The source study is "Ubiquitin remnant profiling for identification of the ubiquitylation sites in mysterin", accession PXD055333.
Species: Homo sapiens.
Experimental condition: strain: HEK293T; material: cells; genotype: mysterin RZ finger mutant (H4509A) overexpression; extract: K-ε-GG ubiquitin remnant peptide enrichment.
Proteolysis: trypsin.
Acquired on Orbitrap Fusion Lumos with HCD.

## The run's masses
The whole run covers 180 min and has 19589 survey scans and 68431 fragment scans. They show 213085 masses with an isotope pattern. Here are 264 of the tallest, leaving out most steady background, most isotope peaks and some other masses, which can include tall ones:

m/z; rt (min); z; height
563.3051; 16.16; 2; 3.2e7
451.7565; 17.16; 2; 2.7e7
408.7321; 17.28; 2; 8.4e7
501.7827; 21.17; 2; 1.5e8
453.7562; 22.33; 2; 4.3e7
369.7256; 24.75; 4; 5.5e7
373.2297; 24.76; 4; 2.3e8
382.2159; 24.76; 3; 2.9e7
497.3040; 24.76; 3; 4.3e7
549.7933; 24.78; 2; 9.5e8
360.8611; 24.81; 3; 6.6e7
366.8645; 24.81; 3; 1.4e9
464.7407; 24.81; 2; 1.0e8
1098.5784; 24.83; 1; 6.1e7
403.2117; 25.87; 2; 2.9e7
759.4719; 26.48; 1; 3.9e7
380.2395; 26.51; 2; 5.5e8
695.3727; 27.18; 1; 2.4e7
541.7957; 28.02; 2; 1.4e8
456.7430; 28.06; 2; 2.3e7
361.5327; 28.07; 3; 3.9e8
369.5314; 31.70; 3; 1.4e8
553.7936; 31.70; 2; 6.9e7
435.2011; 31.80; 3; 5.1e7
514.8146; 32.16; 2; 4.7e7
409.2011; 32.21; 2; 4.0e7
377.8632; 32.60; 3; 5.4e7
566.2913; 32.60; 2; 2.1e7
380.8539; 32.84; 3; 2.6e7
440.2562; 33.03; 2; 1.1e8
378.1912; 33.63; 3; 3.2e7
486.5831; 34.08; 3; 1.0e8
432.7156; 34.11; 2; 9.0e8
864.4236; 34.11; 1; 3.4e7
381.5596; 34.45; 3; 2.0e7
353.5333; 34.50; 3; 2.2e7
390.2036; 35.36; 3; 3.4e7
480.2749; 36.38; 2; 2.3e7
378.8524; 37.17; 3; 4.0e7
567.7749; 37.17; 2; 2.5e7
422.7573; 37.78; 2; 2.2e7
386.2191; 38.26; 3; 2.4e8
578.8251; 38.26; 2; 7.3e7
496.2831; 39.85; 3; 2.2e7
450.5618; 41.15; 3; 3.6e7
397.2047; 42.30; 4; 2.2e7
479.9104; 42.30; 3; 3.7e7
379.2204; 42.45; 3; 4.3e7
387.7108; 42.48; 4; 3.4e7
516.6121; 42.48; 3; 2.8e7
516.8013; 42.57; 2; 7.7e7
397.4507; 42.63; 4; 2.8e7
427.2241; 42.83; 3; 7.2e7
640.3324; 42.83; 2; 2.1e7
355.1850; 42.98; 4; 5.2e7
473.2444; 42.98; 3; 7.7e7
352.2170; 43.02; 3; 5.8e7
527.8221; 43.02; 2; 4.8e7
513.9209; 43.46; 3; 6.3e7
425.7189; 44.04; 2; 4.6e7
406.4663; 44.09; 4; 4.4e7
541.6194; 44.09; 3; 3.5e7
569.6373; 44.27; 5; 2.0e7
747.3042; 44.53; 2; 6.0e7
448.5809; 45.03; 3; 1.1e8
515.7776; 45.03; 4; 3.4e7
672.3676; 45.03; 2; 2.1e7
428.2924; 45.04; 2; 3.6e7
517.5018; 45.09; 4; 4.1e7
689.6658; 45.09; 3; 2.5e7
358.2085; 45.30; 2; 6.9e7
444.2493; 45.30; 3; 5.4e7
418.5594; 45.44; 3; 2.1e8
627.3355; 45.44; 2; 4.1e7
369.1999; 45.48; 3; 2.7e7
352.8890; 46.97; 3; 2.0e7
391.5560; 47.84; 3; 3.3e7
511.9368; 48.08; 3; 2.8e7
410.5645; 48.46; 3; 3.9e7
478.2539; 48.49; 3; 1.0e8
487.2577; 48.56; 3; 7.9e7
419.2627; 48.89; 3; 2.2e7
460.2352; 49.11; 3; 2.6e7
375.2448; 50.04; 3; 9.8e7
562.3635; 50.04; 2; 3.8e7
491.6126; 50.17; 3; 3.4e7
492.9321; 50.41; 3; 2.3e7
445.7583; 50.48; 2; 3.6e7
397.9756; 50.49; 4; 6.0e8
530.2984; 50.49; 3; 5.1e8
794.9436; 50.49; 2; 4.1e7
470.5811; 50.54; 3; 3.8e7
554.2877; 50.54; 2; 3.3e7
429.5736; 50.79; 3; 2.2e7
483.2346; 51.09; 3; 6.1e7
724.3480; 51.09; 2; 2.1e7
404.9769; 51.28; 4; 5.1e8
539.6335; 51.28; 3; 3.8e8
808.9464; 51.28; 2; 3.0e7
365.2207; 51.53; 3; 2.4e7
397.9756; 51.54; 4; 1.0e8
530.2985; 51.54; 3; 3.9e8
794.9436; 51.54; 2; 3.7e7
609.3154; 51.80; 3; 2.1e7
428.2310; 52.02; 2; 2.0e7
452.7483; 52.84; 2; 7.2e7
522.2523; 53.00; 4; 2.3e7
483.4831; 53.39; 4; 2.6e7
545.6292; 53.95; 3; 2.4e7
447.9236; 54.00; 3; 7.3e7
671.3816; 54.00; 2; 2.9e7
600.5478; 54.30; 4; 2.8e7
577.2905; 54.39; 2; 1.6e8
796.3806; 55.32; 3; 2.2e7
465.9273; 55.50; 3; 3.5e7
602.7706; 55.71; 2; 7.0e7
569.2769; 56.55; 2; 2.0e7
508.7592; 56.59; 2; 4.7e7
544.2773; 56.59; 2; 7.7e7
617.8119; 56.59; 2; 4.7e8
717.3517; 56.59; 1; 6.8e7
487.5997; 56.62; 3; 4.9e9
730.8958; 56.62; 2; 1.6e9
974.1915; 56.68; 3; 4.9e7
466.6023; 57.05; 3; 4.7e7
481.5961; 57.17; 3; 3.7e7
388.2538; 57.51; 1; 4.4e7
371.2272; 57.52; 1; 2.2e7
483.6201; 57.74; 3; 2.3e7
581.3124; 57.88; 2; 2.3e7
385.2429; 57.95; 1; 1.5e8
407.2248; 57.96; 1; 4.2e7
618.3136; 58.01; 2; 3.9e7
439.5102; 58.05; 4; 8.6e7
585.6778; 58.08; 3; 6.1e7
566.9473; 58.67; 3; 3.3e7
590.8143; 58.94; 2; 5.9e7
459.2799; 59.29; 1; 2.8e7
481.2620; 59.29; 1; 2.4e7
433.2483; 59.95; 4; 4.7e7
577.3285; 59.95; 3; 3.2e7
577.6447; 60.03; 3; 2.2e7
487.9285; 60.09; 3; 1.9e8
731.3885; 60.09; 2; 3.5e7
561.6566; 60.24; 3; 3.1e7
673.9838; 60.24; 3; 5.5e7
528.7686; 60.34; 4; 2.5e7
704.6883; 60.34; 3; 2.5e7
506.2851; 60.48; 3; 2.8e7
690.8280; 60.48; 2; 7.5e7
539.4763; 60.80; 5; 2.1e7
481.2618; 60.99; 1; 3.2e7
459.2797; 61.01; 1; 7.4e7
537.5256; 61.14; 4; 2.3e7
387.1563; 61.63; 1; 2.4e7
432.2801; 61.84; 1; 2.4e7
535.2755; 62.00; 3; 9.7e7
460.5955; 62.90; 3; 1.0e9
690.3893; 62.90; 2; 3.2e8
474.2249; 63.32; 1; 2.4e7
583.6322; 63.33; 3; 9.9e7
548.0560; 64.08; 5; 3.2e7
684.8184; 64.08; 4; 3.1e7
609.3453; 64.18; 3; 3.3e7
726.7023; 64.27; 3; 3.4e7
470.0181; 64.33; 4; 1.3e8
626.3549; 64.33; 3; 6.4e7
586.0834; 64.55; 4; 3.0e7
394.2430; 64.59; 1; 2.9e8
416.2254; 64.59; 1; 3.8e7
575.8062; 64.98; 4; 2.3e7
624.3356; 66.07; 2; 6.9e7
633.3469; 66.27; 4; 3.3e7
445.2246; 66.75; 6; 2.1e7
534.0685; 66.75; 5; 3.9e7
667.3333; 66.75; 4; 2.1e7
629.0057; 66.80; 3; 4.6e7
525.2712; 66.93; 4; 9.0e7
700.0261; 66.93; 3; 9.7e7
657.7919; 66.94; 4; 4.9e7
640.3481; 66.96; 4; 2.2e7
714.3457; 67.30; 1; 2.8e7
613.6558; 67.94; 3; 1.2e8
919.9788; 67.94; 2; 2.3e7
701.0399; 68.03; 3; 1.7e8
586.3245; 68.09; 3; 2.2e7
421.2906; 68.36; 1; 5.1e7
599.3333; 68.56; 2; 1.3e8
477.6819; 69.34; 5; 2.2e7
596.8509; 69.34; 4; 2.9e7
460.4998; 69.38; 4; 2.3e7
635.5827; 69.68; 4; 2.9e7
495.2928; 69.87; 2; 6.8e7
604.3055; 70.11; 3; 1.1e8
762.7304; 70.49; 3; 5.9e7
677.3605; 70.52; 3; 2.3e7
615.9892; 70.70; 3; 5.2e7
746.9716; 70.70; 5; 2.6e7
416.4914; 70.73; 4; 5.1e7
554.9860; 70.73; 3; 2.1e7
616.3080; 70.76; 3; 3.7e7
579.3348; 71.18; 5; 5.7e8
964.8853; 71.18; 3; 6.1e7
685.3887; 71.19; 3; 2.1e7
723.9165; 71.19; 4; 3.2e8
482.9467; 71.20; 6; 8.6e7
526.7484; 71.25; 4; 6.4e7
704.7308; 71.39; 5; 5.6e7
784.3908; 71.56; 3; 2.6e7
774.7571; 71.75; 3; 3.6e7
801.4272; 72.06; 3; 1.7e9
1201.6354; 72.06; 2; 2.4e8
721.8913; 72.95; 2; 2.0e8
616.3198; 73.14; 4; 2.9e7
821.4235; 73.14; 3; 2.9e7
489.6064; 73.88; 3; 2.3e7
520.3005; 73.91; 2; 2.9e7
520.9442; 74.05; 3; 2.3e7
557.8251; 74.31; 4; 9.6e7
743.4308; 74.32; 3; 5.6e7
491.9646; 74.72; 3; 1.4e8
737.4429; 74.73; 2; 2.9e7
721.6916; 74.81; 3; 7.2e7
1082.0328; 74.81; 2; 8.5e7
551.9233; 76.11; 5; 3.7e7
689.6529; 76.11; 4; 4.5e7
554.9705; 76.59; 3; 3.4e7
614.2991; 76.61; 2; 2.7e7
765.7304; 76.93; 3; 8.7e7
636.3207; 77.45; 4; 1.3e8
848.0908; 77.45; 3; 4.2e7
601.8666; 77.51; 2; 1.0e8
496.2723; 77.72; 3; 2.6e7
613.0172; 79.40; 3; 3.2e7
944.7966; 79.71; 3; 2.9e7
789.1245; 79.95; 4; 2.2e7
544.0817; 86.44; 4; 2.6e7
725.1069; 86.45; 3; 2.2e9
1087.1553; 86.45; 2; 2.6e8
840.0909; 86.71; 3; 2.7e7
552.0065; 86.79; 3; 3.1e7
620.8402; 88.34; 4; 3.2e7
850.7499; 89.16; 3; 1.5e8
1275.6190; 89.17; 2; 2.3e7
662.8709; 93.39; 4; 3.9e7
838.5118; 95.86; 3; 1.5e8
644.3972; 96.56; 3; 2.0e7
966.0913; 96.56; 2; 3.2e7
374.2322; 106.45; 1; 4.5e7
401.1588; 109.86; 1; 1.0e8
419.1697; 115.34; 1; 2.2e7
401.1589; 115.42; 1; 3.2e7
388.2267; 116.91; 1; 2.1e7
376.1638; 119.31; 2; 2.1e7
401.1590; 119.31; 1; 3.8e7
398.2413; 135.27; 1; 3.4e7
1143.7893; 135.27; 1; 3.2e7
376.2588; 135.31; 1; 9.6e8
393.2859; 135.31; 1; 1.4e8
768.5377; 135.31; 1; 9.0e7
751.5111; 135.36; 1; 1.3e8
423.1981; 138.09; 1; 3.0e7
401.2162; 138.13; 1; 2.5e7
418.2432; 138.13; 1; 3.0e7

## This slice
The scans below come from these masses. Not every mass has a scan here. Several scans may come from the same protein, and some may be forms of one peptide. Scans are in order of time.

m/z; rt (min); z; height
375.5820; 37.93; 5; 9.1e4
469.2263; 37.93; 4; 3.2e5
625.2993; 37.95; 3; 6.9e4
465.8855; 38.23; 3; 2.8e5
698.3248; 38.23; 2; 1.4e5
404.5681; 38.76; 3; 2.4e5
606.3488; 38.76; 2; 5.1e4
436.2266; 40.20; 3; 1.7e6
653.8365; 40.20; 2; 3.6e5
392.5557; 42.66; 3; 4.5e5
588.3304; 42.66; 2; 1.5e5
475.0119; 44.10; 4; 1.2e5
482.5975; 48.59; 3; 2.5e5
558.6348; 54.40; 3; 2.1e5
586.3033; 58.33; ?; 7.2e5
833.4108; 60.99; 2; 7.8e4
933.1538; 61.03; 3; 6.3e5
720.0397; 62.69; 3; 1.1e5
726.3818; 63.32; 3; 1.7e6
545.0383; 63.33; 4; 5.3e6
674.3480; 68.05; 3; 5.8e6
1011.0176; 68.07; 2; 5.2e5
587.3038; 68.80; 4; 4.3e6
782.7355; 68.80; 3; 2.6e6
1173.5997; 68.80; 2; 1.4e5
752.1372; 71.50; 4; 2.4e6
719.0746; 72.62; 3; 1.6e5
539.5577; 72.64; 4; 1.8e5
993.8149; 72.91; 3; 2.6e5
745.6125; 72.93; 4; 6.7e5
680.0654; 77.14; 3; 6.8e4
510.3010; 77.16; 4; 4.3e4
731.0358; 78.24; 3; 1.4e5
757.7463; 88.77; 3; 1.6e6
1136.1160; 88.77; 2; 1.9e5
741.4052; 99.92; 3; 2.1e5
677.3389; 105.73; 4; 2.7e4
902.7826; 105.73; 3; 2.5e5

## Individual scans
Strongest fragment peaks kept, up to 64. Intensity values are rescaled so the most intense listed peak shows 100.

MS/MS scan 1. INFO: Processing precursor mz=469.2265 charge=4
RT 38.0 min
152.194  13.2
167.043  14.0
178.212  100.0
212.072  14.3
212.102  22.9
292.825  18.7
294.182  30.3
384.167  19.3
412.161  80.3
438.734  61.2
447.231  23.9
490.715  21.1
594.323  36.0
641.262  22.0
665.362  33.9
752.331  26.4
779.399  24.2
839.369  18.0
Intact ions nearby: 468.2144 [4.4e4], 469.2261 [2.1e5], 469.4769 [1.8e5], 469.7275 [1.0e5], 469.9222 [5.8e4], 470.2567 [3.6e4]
Ions assigned: 212.102: internal NP, 292.825: y8 3+, 294.182: y2, 412.161: b3-H2O, 438.734: y8 2+, 490.715: b7-H2O 2+, 594.323: y5, 665.362: y6, 779.399: y7
Proposed peptide: EYHPDK[GG]NPNAGDKFK, probability 90%
Source protein: DnaJ homolog subfamily A member 2 (DNAJA2, O60884)

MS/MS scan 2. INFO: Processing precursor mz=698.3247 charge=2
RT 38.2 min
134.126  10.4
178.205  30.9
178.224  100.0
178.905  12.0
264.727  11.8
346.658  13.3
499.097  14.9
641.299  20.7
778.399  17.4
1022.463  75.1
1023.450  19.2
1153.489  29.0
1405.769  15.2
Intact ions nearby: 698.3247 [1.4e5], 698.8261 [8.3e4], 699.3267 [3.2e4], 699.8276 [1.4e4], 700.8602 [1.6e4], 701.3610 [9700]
Ions assigned: 778.399: y8, 1022.463: y10, 1153.489: y11
Proposed peptide: K[GG]MDETDASSAVK, probability 90%
Source protein: TAR DNA-binding protein 43 (TARDBP, Q13148)

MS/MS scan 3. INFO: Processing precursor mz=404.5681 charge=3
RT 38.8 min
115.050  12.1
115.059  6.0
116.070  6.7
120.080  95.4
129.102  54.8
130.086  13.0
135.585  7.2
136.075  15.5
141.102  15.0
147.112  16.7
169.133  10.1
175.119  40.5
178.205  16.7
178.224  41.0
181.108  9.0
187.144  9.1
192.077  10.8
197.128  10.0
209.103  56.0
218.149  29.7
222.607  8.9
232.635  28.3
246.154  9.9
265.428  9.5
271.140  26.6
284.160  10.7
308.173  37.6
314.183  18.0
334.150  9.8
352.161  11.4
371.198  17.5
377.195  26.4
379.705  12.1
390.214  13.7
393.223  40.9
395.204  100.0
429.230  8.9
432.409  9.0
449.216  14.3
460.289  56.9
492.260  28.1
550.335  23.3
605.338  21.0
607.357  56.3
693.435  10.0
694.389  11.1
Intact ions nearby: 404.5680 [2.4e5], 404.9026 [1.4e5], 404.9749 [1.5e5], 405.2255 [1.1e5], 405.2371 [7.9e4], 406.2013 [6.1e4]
Ions assigned: 120.080: F immonium, 129.102: y1-H2O, 130.086: y1-NH3, 147.112: y1, 181.108: a2, 209.103: b2, 218.149: y2, 284.160: internal VSP, 308.173: b3, 314.183: internal K[GG]A, 377.195: b4-H2O, 390.214: internal FK[GG], 395.204: b4, 460.289: y3, 492.260: b5, 605.338: b6, 607.357: y4
Proposed peptide: AHVSPLFK[GG]AK, probability 99%
Source protein: PAX-interacting protein 1 (PAXIP1, Q6ZW49)

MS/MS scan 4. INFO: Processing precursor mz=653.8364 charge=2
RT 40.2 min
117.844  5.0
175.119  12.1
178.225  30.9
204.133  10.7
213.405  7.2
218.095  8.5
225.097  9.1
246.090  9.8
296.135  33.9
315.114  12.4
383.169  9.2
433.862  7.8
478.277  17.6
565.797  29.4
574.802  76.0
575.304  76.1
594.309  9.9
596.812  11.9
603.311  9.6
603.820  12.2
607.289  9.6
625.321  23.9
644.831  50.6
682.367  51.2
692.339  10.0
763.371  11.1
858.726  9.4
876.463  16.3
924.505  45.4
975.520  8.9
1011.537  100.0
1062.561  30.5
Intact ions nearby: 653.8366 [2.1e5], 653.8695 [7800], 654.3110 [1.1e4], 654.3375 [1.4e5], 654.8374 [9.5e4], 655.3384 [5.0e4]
Ions assigned: 175.119: y1, 225.097: internal HS, 296.135: b3, 383.169: b4, 478.277: y4, 565.797: y9-H2O 2+, 574.802: y9 2+, 575.304: y9 2+ iso1, 594.309: y10-H2O 2+, 603.311: y10 2+, 607.289: b5-H2O, 644.831: precursor-H2O 2+, 682.367: y6, 924.505: y7, 1011.537: y8
Proposed peptide: TGHSK[GG]GFGFVR, probability 99%
Source protein: TAR DNA-binding protein 43 (TARDBP, Q13148)

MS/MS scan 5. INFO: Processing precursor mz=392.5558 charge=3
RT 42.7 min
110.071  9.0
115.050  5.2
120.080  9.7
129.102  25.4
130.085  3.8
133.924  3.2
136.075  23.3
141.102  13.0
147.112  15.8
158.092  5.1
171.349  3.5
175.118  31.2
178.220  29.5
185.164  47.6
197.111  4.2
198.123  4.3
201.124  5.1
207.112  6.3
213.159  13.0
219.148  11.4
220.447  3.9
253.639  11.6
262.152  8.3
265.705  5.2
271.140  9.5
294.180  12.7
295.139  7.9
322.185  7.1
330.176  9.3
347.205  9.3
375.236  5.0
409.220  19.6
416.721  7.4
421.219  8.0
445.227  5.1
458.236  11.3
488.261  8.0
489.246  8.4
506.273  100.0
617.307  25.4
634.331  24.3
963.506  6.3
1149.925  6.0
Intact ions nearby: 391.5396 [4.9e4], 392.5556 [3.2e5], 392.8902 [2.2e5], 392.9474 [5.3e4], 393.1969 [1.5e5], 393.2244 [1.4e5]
Ions assigned: 120.080: F immonium, 158.092: y1-NH3, 175.118: y1, 185.164: a2, 201.124: internal LS, 213.159: b2, 253.639: y4 2+, 322.185: y2, 330.176: internal SK[GG], 409.220: y3, 458.236: internal SK[GG]Q, 488.261: y4-H2O, 489.246: y4-NH3, 506.273: y4, 617.307: y5-NH3, 634.331: y5, 963.506: y7
Proposed peptide: VLSK[GG]QPSFR, probability 99%
Source protein: PAX-interacting protein 1 (PAXIP1, Q6ZW49)

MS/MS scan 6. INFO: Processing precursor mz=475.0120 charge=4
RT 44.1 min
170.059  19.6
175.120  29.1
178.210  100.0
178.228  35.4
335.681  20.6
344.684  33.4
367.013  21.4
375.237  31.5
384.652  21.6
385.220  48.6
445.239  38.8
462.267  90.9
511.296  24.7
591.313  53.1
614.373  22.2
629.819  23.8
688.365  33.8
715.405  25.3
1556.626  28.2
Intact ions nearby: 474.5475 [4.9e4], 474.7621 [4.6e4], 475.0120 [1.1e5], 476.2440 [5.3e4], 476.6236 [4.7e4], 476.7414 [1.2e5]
Ions assigned: 175.120: y1, 335.681: y6-H2O 2+, 344.684: y6 2+, 375.237: y3, 385.220: b3, 445.239: y4-NH3, 462.267: y4, 511.296: b10 2+, 591.313: y5, 688.365: y6
Proposed peptide: AAK[GG]AAGARPLTSPESLSR, probability 90%
Source protein: Large proline-rich protein BAG6 (BAG6, P46379)

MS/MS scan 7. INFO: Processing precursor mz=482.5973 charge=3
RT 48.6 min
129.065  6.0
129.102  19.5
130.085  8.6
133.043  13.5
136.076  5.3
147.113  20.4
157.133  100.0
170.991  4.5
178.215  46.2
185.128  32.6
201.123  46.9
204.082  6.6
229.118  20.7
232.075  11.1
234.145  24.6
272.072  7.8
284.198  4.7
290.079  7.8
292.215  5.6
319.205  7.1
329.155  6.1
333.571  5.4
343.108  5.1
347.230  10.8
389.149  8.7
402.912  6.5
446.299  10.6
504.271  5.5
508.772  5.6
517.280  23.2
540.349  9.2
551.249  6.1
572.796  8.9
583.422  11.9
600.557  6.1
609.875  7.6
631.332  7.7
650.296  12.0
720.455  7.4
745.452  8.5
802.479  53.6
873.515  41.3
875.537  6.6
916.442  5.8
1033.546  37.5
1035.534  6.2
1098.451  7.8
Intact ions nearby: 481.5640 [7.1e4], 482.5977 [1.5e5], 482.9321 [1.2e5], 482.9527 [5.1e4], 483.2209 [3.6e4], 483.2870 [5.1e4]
Ions assigned: 129.065: internal AG, 129.102: y1-H2O, 130.085: y1-NH3, 133.043: C(cam) immonium, 147.113: y1, 157.133: a2, 185.128: b2, 201.123: internal LS, 204.082: internal C[Carbamidomethyl]A-CO, 229.118: internal VE, 232.075: internal C[Carbamidomethyl]A, 234.145: y2, 272.072: internal EC[Carbamidomethyl]-H2O, 284.198: b3, 290.079: internal EC[Carbamidomethyl], 347.230: y3, 389.149: internal VEC[Carbamidomethyl], 446.299: y4, 517.280: y9 2+, 572.796: y10-H2O 2+, 631.332: y11 2+, 745.452: y6, 802.479: y7, 873.515: y8, 1033.546: y9
Proposed peptide: AIVEC[Carbamidomethyl]AGGK[GG]VLSK, probability 99%
Source protein: PAX-interacting protein 1 (PAXIP1, Q6ZW49)

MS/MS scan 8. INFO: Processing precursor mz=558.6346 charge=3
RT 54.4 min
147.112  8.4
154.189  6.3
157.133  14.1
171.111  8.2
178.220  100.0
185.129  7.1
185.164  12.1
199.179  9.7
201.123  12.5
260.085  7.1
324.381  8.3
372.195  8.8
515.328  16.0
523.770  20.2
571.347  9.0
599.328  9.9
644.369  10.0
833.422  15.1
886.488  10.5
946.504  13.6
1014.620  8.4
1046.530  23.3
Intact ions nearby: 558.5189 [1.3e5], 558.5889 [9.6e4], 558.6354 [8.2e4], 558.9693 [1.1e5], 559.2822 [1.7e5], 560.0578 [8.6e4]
Ions assigned: 147.112: y1, 201.123: y4-NH3 2+, 515.328: y5, 523.770: y8 2+, 644.369: y6, 886.488: y7, 1046.530: y8
Proposed peptide: SNTVLIC[Carbamidomethyl]K[GG]EPTGLK, probability 90%
Source protein: PAX-interacting protein 1 (PAXIP1, Q6ZW49)

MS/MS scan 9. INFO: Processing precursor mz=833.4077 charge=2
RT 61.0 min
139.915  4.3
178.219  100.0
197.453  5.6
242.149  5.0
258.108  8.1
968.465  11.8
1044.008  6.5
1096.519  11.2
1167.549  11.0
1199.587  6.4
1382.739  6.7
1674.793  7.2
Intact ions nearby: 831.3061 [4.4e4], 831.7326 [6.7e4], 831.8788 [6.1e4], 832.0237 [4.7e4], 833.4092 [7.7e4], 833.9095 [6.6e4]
Ions assigned: 258.108: b3, 968.465: y9, 1096.519: y11, 1167.549: y12
Proposed peptide: ADALQAGASQFETSAAK, probability 90%
Source protein: Vesicle-associated membrane protein 2 (VAMP2, P63027) (or a close relative)

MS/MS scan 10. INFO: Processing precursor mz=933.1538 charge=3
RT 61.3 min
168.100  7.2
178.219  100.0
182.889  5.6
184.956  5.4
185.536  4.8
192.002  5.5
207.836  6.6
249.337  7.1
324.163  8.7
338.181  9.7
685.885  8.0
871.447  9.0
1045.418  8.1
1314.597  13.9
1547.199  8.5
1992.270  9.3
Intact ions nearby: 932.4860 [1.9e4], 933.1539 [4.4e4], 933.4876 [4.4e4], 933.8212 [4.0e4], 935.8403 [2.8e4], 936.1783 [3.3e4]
Ions assigned: 324.163: b3, 338.181: y2, 685.885: b11 2+, 1314.597: y12
Proposed peptide: SVHKVEPITK[GG]HIGLVYSGMGPDYR, probability 35% or SVHK[GG]VEPITKHIGLVYSGMGPDYR, probability 20% or something unlisted, probability 45%
Localization is not certain.
Source protein: Proteasome subunit alpha type-2 (PSMA2, P25787), if the peptide is right

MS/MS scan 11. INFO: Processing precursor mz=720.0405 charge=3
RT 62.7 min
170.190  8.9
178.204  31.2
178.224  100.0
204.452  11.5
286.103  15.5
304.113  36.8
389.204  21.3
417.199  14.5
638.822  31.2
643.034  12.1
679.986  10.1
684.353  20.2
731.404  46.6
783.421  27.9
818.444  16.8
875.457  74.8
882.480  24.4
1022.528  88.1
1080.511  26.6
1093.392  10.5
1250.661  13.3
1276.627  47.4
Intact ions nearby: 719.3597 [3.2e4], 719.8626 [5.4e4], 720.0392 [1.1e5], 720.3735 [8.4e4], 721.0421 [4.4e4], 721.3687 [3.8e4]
Ions assigned: 638.822: y10 2+, 684.353: b7, 783.421: b8, 882.480: b9, 1080.511: y8, 1276.627: y10
Proposed peptide: TFHGAGLVVPVDK[GG]NDVGYR, probability 60% or something unlisted, probability 40%
Source protein: Histone PARylation factor 1 (HPF1, Q9NWY4), if the peptide is right

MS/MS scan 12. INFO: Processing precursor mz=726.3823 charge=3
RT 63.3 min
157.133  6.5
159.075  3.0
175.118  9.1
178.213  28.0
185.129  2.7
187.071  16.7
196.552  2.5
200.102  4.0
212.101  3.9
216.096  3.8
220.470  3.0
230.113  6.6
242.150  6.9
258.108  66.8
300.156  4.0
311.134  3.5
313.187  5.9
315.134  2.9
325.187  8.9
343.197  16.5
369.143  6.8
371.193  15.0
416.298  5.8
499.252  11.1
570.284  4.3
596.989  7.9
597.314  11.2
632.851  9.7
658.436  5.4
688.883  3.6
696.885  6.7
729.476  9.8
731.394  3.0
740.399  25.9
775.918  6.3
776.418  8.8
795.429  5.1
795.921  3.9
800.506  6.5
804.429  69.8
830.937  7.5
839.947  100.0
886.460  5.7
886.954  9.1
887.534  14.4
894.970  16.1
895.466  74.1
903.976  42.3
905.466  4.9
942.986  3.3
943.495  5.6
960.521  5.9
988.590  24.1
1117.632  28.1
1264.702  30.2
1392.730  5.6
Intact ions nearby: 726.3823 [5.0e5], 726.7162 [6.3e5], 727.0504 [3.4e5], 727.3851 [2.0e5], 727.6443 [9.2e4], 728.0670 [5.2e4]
Ions assigned: 157.133: internal AL-CO, 159.075: a2, 175.118: y1, 185.129: internal AL, 187.071: b2, 200.102: internal QA, 216.096: internal SQ, 230.113: a3, 242.150: internal LQ, 258.108: b3, 300.156: internal DAL, 313.187: internal ALQ, 343.197: a4, 371.193: b4, 416.298: y3, 499.252: b5, 570.284: b6, 632.851: y10 2+, 658.436: y4, 696.885: y11 2+, 729.476: y5, 731.394: y12-H2O 2+, 740.399: y12 2+, 775.918: y13 2+, 776.418: y13 2+ iso1, 795.429: y14-H2O 2+, 795.921: y14-NH3 2+, 800.506: y6, 804.429: y14 2+, 830.937: y15-H2O 2+, 839.947: y15 2+, 887.534: y7, 894.970: y16-H2O 2+, 895.466: y16-NH3 2+, 903.976: y16 2+, 960.521: y17 2+, 988.590: y8, 1117.632: y9, 1264.702: y10
Proposed peptide: ADALQAGASQFETSAAK[GG]LKR, probability 95%
Source protein: Vesicle-associated membrane protein 2 (VAMP2, P63027) (or a close relative)

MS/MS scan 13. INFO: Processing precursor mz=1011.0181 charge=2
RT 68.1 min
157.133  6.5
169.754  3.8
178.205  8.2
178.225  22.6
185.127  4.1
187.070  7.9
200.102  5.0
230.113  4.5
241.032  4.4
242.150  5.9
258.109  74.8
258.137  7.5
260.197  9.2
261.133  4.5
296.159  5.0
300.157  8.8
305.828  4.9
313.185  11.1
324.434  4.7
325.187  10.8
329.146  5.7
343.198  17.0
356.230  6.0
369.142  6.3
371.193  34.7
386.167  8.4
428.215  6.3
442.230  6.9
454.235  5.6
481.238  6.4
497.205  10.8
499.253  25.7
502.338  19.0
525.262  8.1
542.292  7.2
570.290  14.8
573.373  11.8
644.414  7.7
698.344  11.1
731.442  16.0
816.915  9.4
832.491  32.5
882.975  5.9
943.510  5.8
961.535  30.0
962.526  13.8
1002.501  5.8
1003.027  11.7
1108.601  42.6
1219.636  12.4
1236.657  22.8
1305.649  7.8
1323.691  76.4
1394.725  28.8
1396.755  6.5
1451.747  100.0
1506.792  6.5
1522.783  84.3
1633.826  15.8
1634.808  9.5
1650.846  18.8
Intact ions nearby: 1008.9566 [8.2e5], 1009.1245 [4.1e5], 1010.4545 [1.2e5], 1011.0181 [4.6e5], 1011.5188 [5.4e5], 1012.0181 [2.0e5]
Against scan 12, this peptide measures about 156.10 Da lighter. The peaks in common include scan 12's b2, b3, b4, b5 and b6. Moved by the same mass: scan 12's y3 to 260.197 (y2 here), y4 to 502.338 (y3 here), y5 to 573.373 (y4 here), y6 to 644.414 (y5 here), y7 to 731.442 (y6 here).
Ions assigned: 157.133: internal AL-CO, 185.127: internal AL, 187.070: b2, 200.102: internal QA, 230.113: a3, 242.150: internal LQ, 258.109: b3, 260.197: y2, 300.157: internal DAL, 313.185: internal ALQ, 343.198: a4, 356.230: internal K[GG]L, 371.193: b4, 428.215: internal DALQ, 481.238: b5-H2O, 499.253: b5, 502.338: y3, 542.292: a6, 570.290: b6, 573.373: y4, 644.414: y5, 698.344: b8, 731.442: y6, 816.915: y15-H2O 2+, 832.491: y7, 961.535: y8, 1002.501: precursor-NH3 2+, 1108.601: y9, 1219.636: y10-NH3, 1236.657: y10, 1323.691: y11, 1394.725: y12, 1451.747: y13, 1522.783: y14, 1633.826: y15-NH3, 1650.846: y15
Proposed peptide: ADALQAGASQFETSAAK[GG]LK, probability 99%
Source protein: Vesicle-associated membrane protein 2 (VAMP2, P63027) (or a close relative)

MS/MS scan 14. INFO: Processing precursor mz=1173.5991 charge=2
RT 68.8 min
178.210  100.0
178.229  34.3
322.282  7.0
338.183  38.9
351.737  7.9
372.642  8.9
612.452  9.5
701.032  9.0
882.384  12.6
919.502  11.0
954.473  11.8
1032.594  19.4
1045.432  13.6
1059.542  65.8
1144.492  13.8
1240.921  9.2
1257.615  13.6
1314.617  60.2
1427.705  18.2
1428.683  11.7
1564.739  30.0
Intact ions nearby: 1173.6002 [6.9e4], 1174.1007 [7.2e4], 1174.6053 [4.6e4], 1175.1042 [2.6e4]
Ions assigned: 338.183: y2, 882.384: y8, 919.502: b7, 954.473: y16 2+, 1032.594: b8, 1045.432: y9, 1059.542: y18 2+, 1144.492: y10, 1257.615: y11, 1314.617: y12, 1427.705: y13, 1564.739: y14
Proposed peptide: VEPITK[GG]HIGLVYSGMGPDYR, probability 99%
Source protein: Proteasome subunit alpha type-2 (PSMA2, P25787)

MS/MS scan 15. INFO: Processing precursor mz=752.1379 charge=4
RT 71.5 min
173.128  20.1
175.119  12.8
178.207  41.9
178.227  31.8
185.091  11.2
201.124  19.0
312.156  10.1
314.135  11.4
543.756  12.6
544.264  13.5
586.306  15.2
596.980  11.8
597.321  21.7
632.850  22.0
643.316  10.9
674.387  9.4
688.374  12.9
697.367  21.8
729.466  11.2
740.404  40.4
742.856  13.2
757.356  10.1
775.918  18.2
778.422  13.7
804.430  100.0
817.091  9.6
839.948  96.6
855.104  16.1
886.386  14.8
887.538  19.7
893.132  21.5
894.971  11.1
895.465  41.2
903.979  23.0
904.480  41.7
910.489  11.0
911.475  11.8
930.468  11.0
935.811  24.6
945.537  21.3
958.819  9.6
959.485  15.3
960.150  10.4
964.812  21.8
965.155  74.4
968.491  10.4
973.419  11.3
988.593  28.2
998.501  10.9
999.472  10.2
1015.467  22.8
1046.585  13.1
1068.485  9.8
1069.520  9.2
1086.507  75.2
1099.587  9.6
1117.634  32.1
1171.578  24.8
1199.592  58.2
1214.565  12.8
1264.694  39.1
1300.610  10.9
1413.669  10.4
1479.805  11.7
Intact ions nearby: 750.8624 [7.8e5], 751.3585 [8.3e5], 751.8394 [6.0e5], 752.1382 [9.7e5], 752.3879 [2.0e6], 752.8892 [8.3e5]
Against scan 12, the neutral mass is about 828.40 Da heavier. The peaks in common include scan 12's y9, y10, y10 2+, y12 2+, y13 2+, y14 2+, y15 2+ and y16 2+. Shifted by that mass: that scan's b2 to 1015.467 (b9 here), b3 to 1086.507 (b10 here), b4 to 1199.592 (b11 here).
Ions assigned: 173.128: a2, 175.119: y1, 201.124: b2, 312.156: b3-H2O, 543.756: b10 2+, 632.850: y10 2+, 688.374: y11-NH3 2+, 729.466: y5, 740.404: y12 2+, 775.918: y13 2+, 778.422: y21 3+, 804.430: y14 2+, 839.948: y15 2+, 855.104: y23 3+, 887.538: y7, 894.971: y16-H2O 2+, 895.465: y16-NH3 2+, 903.979: y16 2+, 904.480: y16 2+ iso1, 935.811: y25 3+, 964.812: y26 3+, 988.593: y8, 1015.467: b9, 1068.485: b10-H2O, 1086.507: b10, 1117.634: y9, 1199.592: b11, 1264.694: y10, 1479.805: y12
Proposed peptide: LSELDDRADALQAGASQFETSAAK[GG]LKR, probability 50% or LSELDDRADALQAGASQFETSAAKLK[GG]R, probability 45%
Localization is not certain.
Source protein: Vesicle-associated membrane protein 2 (VAMP2, P63027) (or a close relative)

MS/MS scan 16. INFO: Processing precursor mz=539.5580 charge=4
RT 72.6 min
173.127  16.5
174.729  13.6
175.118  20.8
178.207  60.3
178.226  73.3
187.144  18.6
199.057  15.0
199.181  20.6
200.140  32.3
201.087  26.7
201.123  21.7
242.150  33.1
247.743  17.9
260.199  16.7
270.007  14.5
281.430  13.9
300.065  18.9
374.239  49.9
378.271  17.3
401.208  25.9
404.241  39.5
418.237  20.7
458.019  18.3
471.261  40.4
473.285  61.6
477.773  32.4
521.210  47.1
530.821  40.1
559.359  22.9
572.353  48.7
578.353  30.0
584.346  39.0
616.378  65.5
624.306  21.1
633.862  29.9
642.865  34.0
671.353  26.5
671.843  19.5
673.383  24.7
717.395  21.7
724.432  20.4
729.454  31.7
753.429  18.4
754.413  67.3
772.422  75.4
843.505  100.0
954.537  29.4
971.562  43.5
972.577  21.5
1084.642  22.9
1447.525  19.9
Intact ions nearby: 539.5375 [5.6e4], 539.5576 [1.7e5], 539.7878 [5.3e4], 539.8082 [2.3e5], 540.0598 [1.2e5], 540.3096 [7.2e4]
Ions assigned: 173.127: internal LS-CO, 201.087: internal EA, 201.123: internal LS, 242.150: internal LQ, 260.199: y2, 374.239: y3, 471.261: b3, 477.773: y7-NH3 2+, 578.353: y9 2+, 584.346: b4, 616.378: y4, 633.862: y10-H2O 2+, 642.865: y10 2+, 729.454: y5, 754.413: b6-H2O, 772.422: b6, 843.505: y6, 954.537: y7-NH3, 971.562: y7, 1084.642: y8
Proposed peptide: IK[GG]DLSTVEALQNLK[GG]NLK, probability 90%
Source protein: Acidic leucine-rich nuclear phosphoprotein 32 family member E (ANP32E, Q9BTT0)

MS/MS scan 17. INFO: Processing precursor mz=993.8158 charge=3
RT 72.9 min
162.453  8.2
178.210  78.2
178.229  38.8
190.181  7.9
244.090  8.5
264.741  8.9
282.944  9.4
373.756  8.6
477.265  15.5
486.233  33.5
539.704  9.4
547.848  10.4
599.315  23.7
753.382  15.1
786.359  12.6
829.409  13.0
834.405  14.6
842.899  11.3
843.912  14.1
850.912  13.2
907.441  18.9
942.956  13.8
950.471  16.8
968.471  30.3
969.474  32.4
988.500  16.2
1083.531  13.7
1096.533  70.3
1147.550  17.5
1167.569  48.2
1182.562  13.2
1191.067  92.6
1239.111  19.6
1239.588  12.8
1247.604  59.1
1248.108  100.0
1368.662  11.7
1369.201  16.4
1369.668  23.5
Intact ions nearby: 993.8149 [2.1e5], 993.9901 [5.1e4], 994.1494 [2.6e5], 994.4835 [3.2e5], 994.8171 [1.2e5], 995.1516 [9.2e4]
Against scan 9, the neutral mass is about 1313.62 Da heavier. The peaks in common include scan 9's y9, y11 and y12.
Ions assigned: 244.090: b2, 477.265: y5, 486.233: b3, 599.315: b4, 753.382: y7, 786.359: b13 2+, 834.405: b14-NH3 2+, 842.899: b14 2+, 950.471: y9-H2O, 968.471: y9, 969.474: y9 iso1, 1096.533: y11, 1147.550: y22 2+, 1167.569: y12, 1182.562: y23-NH3 2+, 1191.067: y23 2+, 1239.111: y24-NH3 2+, 1247.604: y24 2+, 1248.108: y24 2+ iso1, 1368.662: y25 2+
Proposed peptide: DQK[GG]LSELDDRADALQAGASQFETSAAK, probability 90%
Source protein: Vesicle-associated membrane protein 2 (VAMP2, P63027) (or a close relative)

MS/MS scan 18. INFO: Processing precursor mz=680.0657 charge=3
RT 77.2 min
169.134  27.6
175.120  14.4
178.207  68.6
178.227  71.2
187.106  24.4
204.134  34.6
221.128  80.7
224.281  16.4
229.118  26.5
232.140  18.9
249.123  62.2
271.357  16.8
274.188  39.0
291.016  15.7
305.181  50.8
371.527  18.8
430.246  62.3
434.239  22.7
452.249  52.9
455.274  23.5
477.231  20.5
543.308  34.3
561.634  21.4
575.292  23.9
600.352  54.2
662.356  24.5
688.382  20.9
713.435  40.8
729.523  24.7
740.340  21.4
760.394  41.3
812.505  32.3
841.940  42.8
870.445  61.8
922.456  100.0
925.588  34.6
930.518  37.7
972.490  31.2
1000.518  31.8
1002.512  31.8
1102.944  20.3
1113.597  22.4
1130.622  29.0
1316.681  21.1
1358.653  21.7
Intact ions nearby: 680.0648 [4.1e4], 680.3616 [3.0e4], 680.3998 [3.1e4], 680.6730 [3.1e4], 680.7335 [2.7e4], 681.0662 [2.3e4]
Ions assigned: 430.246: y3, 434.239: b7-H2O 2+, 455.274: b4, 600.352: y5, 713.435: y6, 812.505: y7, 925.588: y8, 1000.518: b8, 1113.597: b9
Proposed peptide: RAVQK[GG]TSDLIVLGLPWK, probability 90%
Source protein: TAR DNA-binding protein 43 (TARDBP, Q13148)

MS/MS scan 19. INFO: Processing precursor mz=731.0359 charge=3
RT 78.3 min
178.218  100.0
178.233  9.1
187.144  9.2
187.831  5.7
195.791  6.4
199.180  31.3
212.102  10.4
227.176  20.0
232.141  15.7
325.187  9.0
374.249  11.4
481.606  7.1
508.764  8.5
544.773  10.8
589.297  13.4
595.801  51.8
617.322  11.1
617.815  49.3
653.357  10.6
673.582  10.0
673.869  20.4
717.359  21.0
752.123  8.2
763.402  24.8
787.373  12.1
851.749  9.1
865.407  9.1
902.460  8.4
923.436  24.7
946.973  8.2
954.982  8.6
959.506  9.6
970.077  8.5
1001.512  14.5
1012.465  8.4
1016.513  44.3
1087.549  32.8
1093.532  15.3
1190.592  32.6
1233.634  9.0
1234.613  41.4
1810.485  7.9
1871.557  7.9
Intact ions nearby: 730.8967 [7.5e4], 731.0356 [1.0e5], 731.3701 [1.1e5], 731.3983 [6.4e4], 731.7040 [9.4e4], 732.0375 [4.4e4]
Ions assigned: 595.801: y11 2+, 763.402: y7, 787.373: b5, 923.436: y8, 1001.512: b7, 1093.532: y10, 1190.592: y11
Proposed peptide: AK[GG]YFYITPGIC[Carbamidomethyl]PSLSTMK, probability 90%
Source protein: PAX-interacting protein 1 (PAXIP1, Q6ZW49)

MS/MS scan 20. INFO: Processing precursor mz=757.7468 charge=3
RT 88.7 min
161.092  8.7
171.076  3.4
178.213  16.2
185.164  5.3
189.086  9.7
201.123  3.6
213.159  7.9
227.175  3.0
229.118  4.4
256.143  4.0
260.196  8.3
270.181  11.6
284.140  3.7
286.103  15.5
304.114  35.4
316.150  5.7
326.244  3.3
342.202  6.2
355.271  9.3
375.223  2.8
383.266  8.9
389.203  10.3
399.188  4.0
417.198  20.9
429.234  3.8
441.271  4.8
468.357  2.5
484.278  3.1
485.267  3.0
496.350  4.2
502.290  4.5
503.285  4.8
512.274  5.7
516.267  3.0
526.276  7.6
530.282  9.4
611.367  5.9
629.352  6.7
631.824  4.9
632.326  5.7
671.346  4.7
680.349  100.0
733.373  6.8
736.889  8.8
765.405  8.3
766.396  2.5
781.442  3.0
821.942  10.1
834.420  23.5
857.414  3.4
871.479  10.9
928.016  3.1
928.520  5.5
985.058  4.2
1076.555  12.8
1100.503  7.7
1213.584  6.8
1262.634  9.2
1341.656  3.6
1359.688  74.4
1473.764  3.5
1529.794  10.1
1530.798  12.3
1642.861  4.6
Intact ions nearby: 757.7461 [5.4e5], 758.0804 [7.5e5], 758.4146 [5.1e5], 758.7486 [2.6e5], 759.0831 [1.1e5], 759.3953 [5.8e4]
Ions assigned: 161.092: a2, 171.076: b2-H2O, 185.164: internal IV-CO, 189.086: b2, 201.123: internal DL-CO, 213.159: internal IV, 227.175: internal LI, 229.118: internal DL, 256.143: internal PW-CO, 260.196: y2, 270.181: internal VLG, 284.140: internal PW, 286.103: b3-H2O, 304.114: b3, 316.150: internal SDL, 326.244: internal LIV, 342.202: internal DLI, 375.223: y3, 383.266: internal IVLG, 389.203: a4, 399.188: b4-H2O, 417.198: b4, 429.234: internal SDLI, 441.271: internal DLIV, 485.267: y4-H2O, 502.290: a5, 503.285: y4, 512.274: b5-H2O, 526.276: internal PWK[GG], 530.282: b5, 629.352: b6, 631.824: y9 2+, 632.326: y5, 671.346: y10-H2O 2+, 680.349: y10 2+, 733.373: y6, 736.889: y11 2+, 765.405: y12 2+, 781.442: b8-H2O, 821.942: y13 2+, 834.420: y7, 857.414: internal PWK[GG]TTE, 871.479: y14 2+, 928.016: y15 2+, 928.520: y15 2+ iso1, 1076.555: y8, 1262.634: y9, 1359.688: y10, 1529.794: y12, 1530.798: y12 iso1, 1642.861: y13
Proposed peptide: TSDLIVLGLPWK[GG]TTEQDLK, probability 99%
Source protein: TAR DNA-binding protein 43 (TARDBP, Q13148)

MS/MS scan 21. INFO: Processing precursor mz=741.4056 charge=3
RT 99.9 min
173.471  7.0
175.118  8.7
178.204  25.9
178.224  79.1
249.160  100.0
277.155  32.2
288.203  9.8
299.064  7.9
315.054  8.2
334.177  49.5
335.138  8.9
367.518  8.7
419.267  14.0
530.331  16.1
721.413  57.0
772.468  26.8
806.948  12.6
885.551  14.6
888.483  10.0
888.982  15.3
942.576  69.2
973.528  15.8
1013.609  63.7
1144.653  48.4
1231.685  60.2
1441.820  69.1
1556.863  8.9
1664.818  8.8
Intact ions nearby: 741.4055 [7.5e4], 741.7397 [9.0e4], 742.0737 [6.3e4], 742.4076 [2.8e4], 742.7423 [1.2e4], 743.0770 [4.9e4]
Ions assigned: 175.118: y1, 249.160: a2, 277.155: b2, 288.203: y2, 334.177: b3, 335.138: internal YGN, 530.331: y4, 721.413: y12 2+, 772.468: y5, 806.948: y14 2+, 885.551: y6, 888.483: y15 2+, 888.982: y15 2+ iso1, 942.576: y7, 973.528: y17 2+, 1013.609: y8, 1144.653: y9, 1231.685: y10, 1441.820: y12
Proposed peptide: YLGLYGNPLSMAGLK[GG]ELLR, probability 99%
Source protein: Leucine-rich repeat-containing protein 14 (LRRC14, Q15048)

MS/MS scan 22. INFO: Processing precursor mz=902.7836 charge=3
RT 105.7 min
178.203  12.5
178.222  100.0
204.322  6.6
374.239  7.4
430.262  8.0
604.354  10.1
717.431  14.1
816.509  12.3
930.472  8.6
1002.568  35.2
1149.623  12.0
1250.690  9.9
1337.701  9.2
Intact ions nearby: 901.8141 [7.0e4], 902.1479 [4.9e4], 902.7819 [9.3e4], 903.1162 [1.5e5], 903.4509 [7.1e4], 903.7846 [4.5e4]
Ions assigned: 374.239: y3, 604.354: y5, 717.431: y6, 816.509: y7, 1002.568: y9, 1149.623: y10, 1250.690: y11, 1337.701: y12
Proposed peptide: TTEQDLK[GG]EYFSTFGEVLMVQVK, probability 90%
Source protein: TAR DNA-binding protein 43 (TARDBP, Q13148)

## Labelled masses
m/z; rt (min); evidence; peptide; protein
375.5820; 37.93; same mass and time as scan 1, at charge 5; EYHPDK[GG]NPNAGDKFK; DNAJA2
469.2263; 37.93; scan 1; EYHPDK[GG]NPNAGDKFK; DNAJA2
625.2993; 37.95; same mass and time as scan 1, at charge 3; EYHPDK[GG]NPNAGDKFK; DNAJA2
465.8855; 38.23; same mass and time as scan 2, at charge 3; K[GG]MDETDASSAVK; TARDBP
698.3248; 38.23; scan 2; K[GG]MDETDASSAVK; TARDBP
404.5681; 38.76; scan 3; AHVSPLFK[GG]AK; PAXIP1
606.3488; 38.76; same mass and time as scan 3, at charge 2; AHVSPLFK[GG]AK; PAXIP1
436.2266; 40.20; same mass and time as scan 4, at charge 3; TGHSK[GG]GFGFVR; TARDBP
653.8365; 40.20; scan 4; TGHSK[GG]GFGFVR; TARDBP
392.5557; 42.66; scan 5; VLSK[GG]QPSFR; PAXIP1
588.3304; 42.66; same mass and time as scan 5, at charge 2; VLSK[GG]QPSFR; PAXIP1
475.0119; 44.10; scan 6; AAK[GG]AAGARPLTSPESLSR; BAG6
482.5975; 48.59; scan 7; AIVEC[Carbamidomethyl]AGGK[GG]VLSK; PAXIP1
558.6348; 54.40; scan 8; SNTVLIC[Carbamidomethyl]K[GG]EPTGLK; PAXIP1
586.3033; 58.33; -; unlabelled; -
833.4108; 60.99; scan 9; ADALQAGASQFETSAAK; VAMP2 (or a close relative)
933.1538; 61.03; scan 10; SVHKVEPITK[GG]HIGLVYSGMGPDYR (only a guess); PSMA2, if the peptide is right
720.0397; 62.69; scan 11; TFHGAGLVVPVDK[GG]NDVGYR (uncertain); HPF1, if the peptide is right
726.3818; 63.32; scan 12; ADALQAGASQFETSAAK[GG]LKR; VAMP2 (or a close relative)
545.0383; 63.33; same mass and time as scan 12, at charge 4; ADALQAGASQFETSAAK[GG]LKR; VAMP2 (or a close relative)
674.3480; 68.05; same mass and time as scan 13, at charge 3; ADALQAGASQFETSAAK[GG]LK; VAMP2 (or a close relative)
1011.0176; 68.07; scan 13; ADALQAGASQFETSAAK[GG]LK; VAMP2 (or a close relative)
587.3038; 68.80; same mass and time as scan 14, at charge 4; VEPITK[GG]HIGLVYSGMGPDYR; PSMA2
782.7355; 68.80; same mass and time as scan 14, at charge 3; VEPITK[GG]HIGLVYSGMGPDYR; PSMA2
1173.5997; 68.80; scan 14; VEPITK[GG]HIGLVYSGMGPDYR; PSMA2
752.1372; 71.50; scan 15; LSELDDRADALQAGASQFETSAAK[GG]LKR (site uncertain); VAMP2 (or a close relative)
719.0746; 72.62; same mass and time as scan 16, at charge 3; IK[GG]DLSTVEALQNLK[GG]NLK; ANP32E
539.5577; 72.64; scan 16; IK[GG]DLSTVEALQNLK[GG]NLK; ANP32E
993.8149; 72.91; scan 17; DQK[GG]LSELDDRADALQAGASQFETSAAK; VAMP2 (or a close relative)
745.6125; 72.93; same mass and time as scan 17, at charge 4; DQK[GG]LSELDDRADALQAGASQFETSAAK; VAMP2 (or a close relative)
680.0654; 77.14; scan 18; RAVQK[GG]TSDLIVLGLPWK; TARDBP
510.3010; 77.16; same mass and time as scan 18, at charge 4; RAVQK[GG]TSDLIVLGLPWK; TARDBP
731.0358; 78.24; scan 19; AK[GG]YFYITPGIC[Carbamidomethyl]PSLSTMK; PAXIP1
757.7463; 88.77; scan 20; TSDLIVLGLPWK[GG]TTEQDLK; TARDBP
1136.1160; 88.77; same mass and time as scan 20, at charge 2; TSDLIVLGLPWK[GG]TTEQDLK; TARDBP
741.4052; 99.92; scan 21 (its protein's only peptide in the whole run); YLGLYGNPLSMAGLK[GG]ELLR; LRRC14 (rests on one peptide)
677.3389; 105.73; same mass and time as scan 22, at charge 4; TTEQDLK[GG]EYFSTFGEVLMVQVK; TARDBP
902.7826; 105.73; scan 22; TTEQDLK[GG]EYFSTFGEVLMVQVK; TARDBP

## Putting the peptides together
- Scans 2, 4, 18, 20 and 22: 5 peptides of TAR DNA-binding protein 43 (TARDBP, Q13148). These scans cover residues 84-95, 98-136 and 141-151 of its 414 residues.
- Scans 3, 5, 7, 8 and 19: 5 peptides of PAX-interacting protein 1 (PAXIP1, Q6ZW49). These scans cover residues 742-755 and 967-1010 of its 1069 residues.
- Scans 9, 12, 13, 15 and 17: 5 peptides of Vesicle-associated membrane protein 2 (VAMP2, P63027). These scans cover residues 57-86 of its 116 residues. Each could also come from a close relative.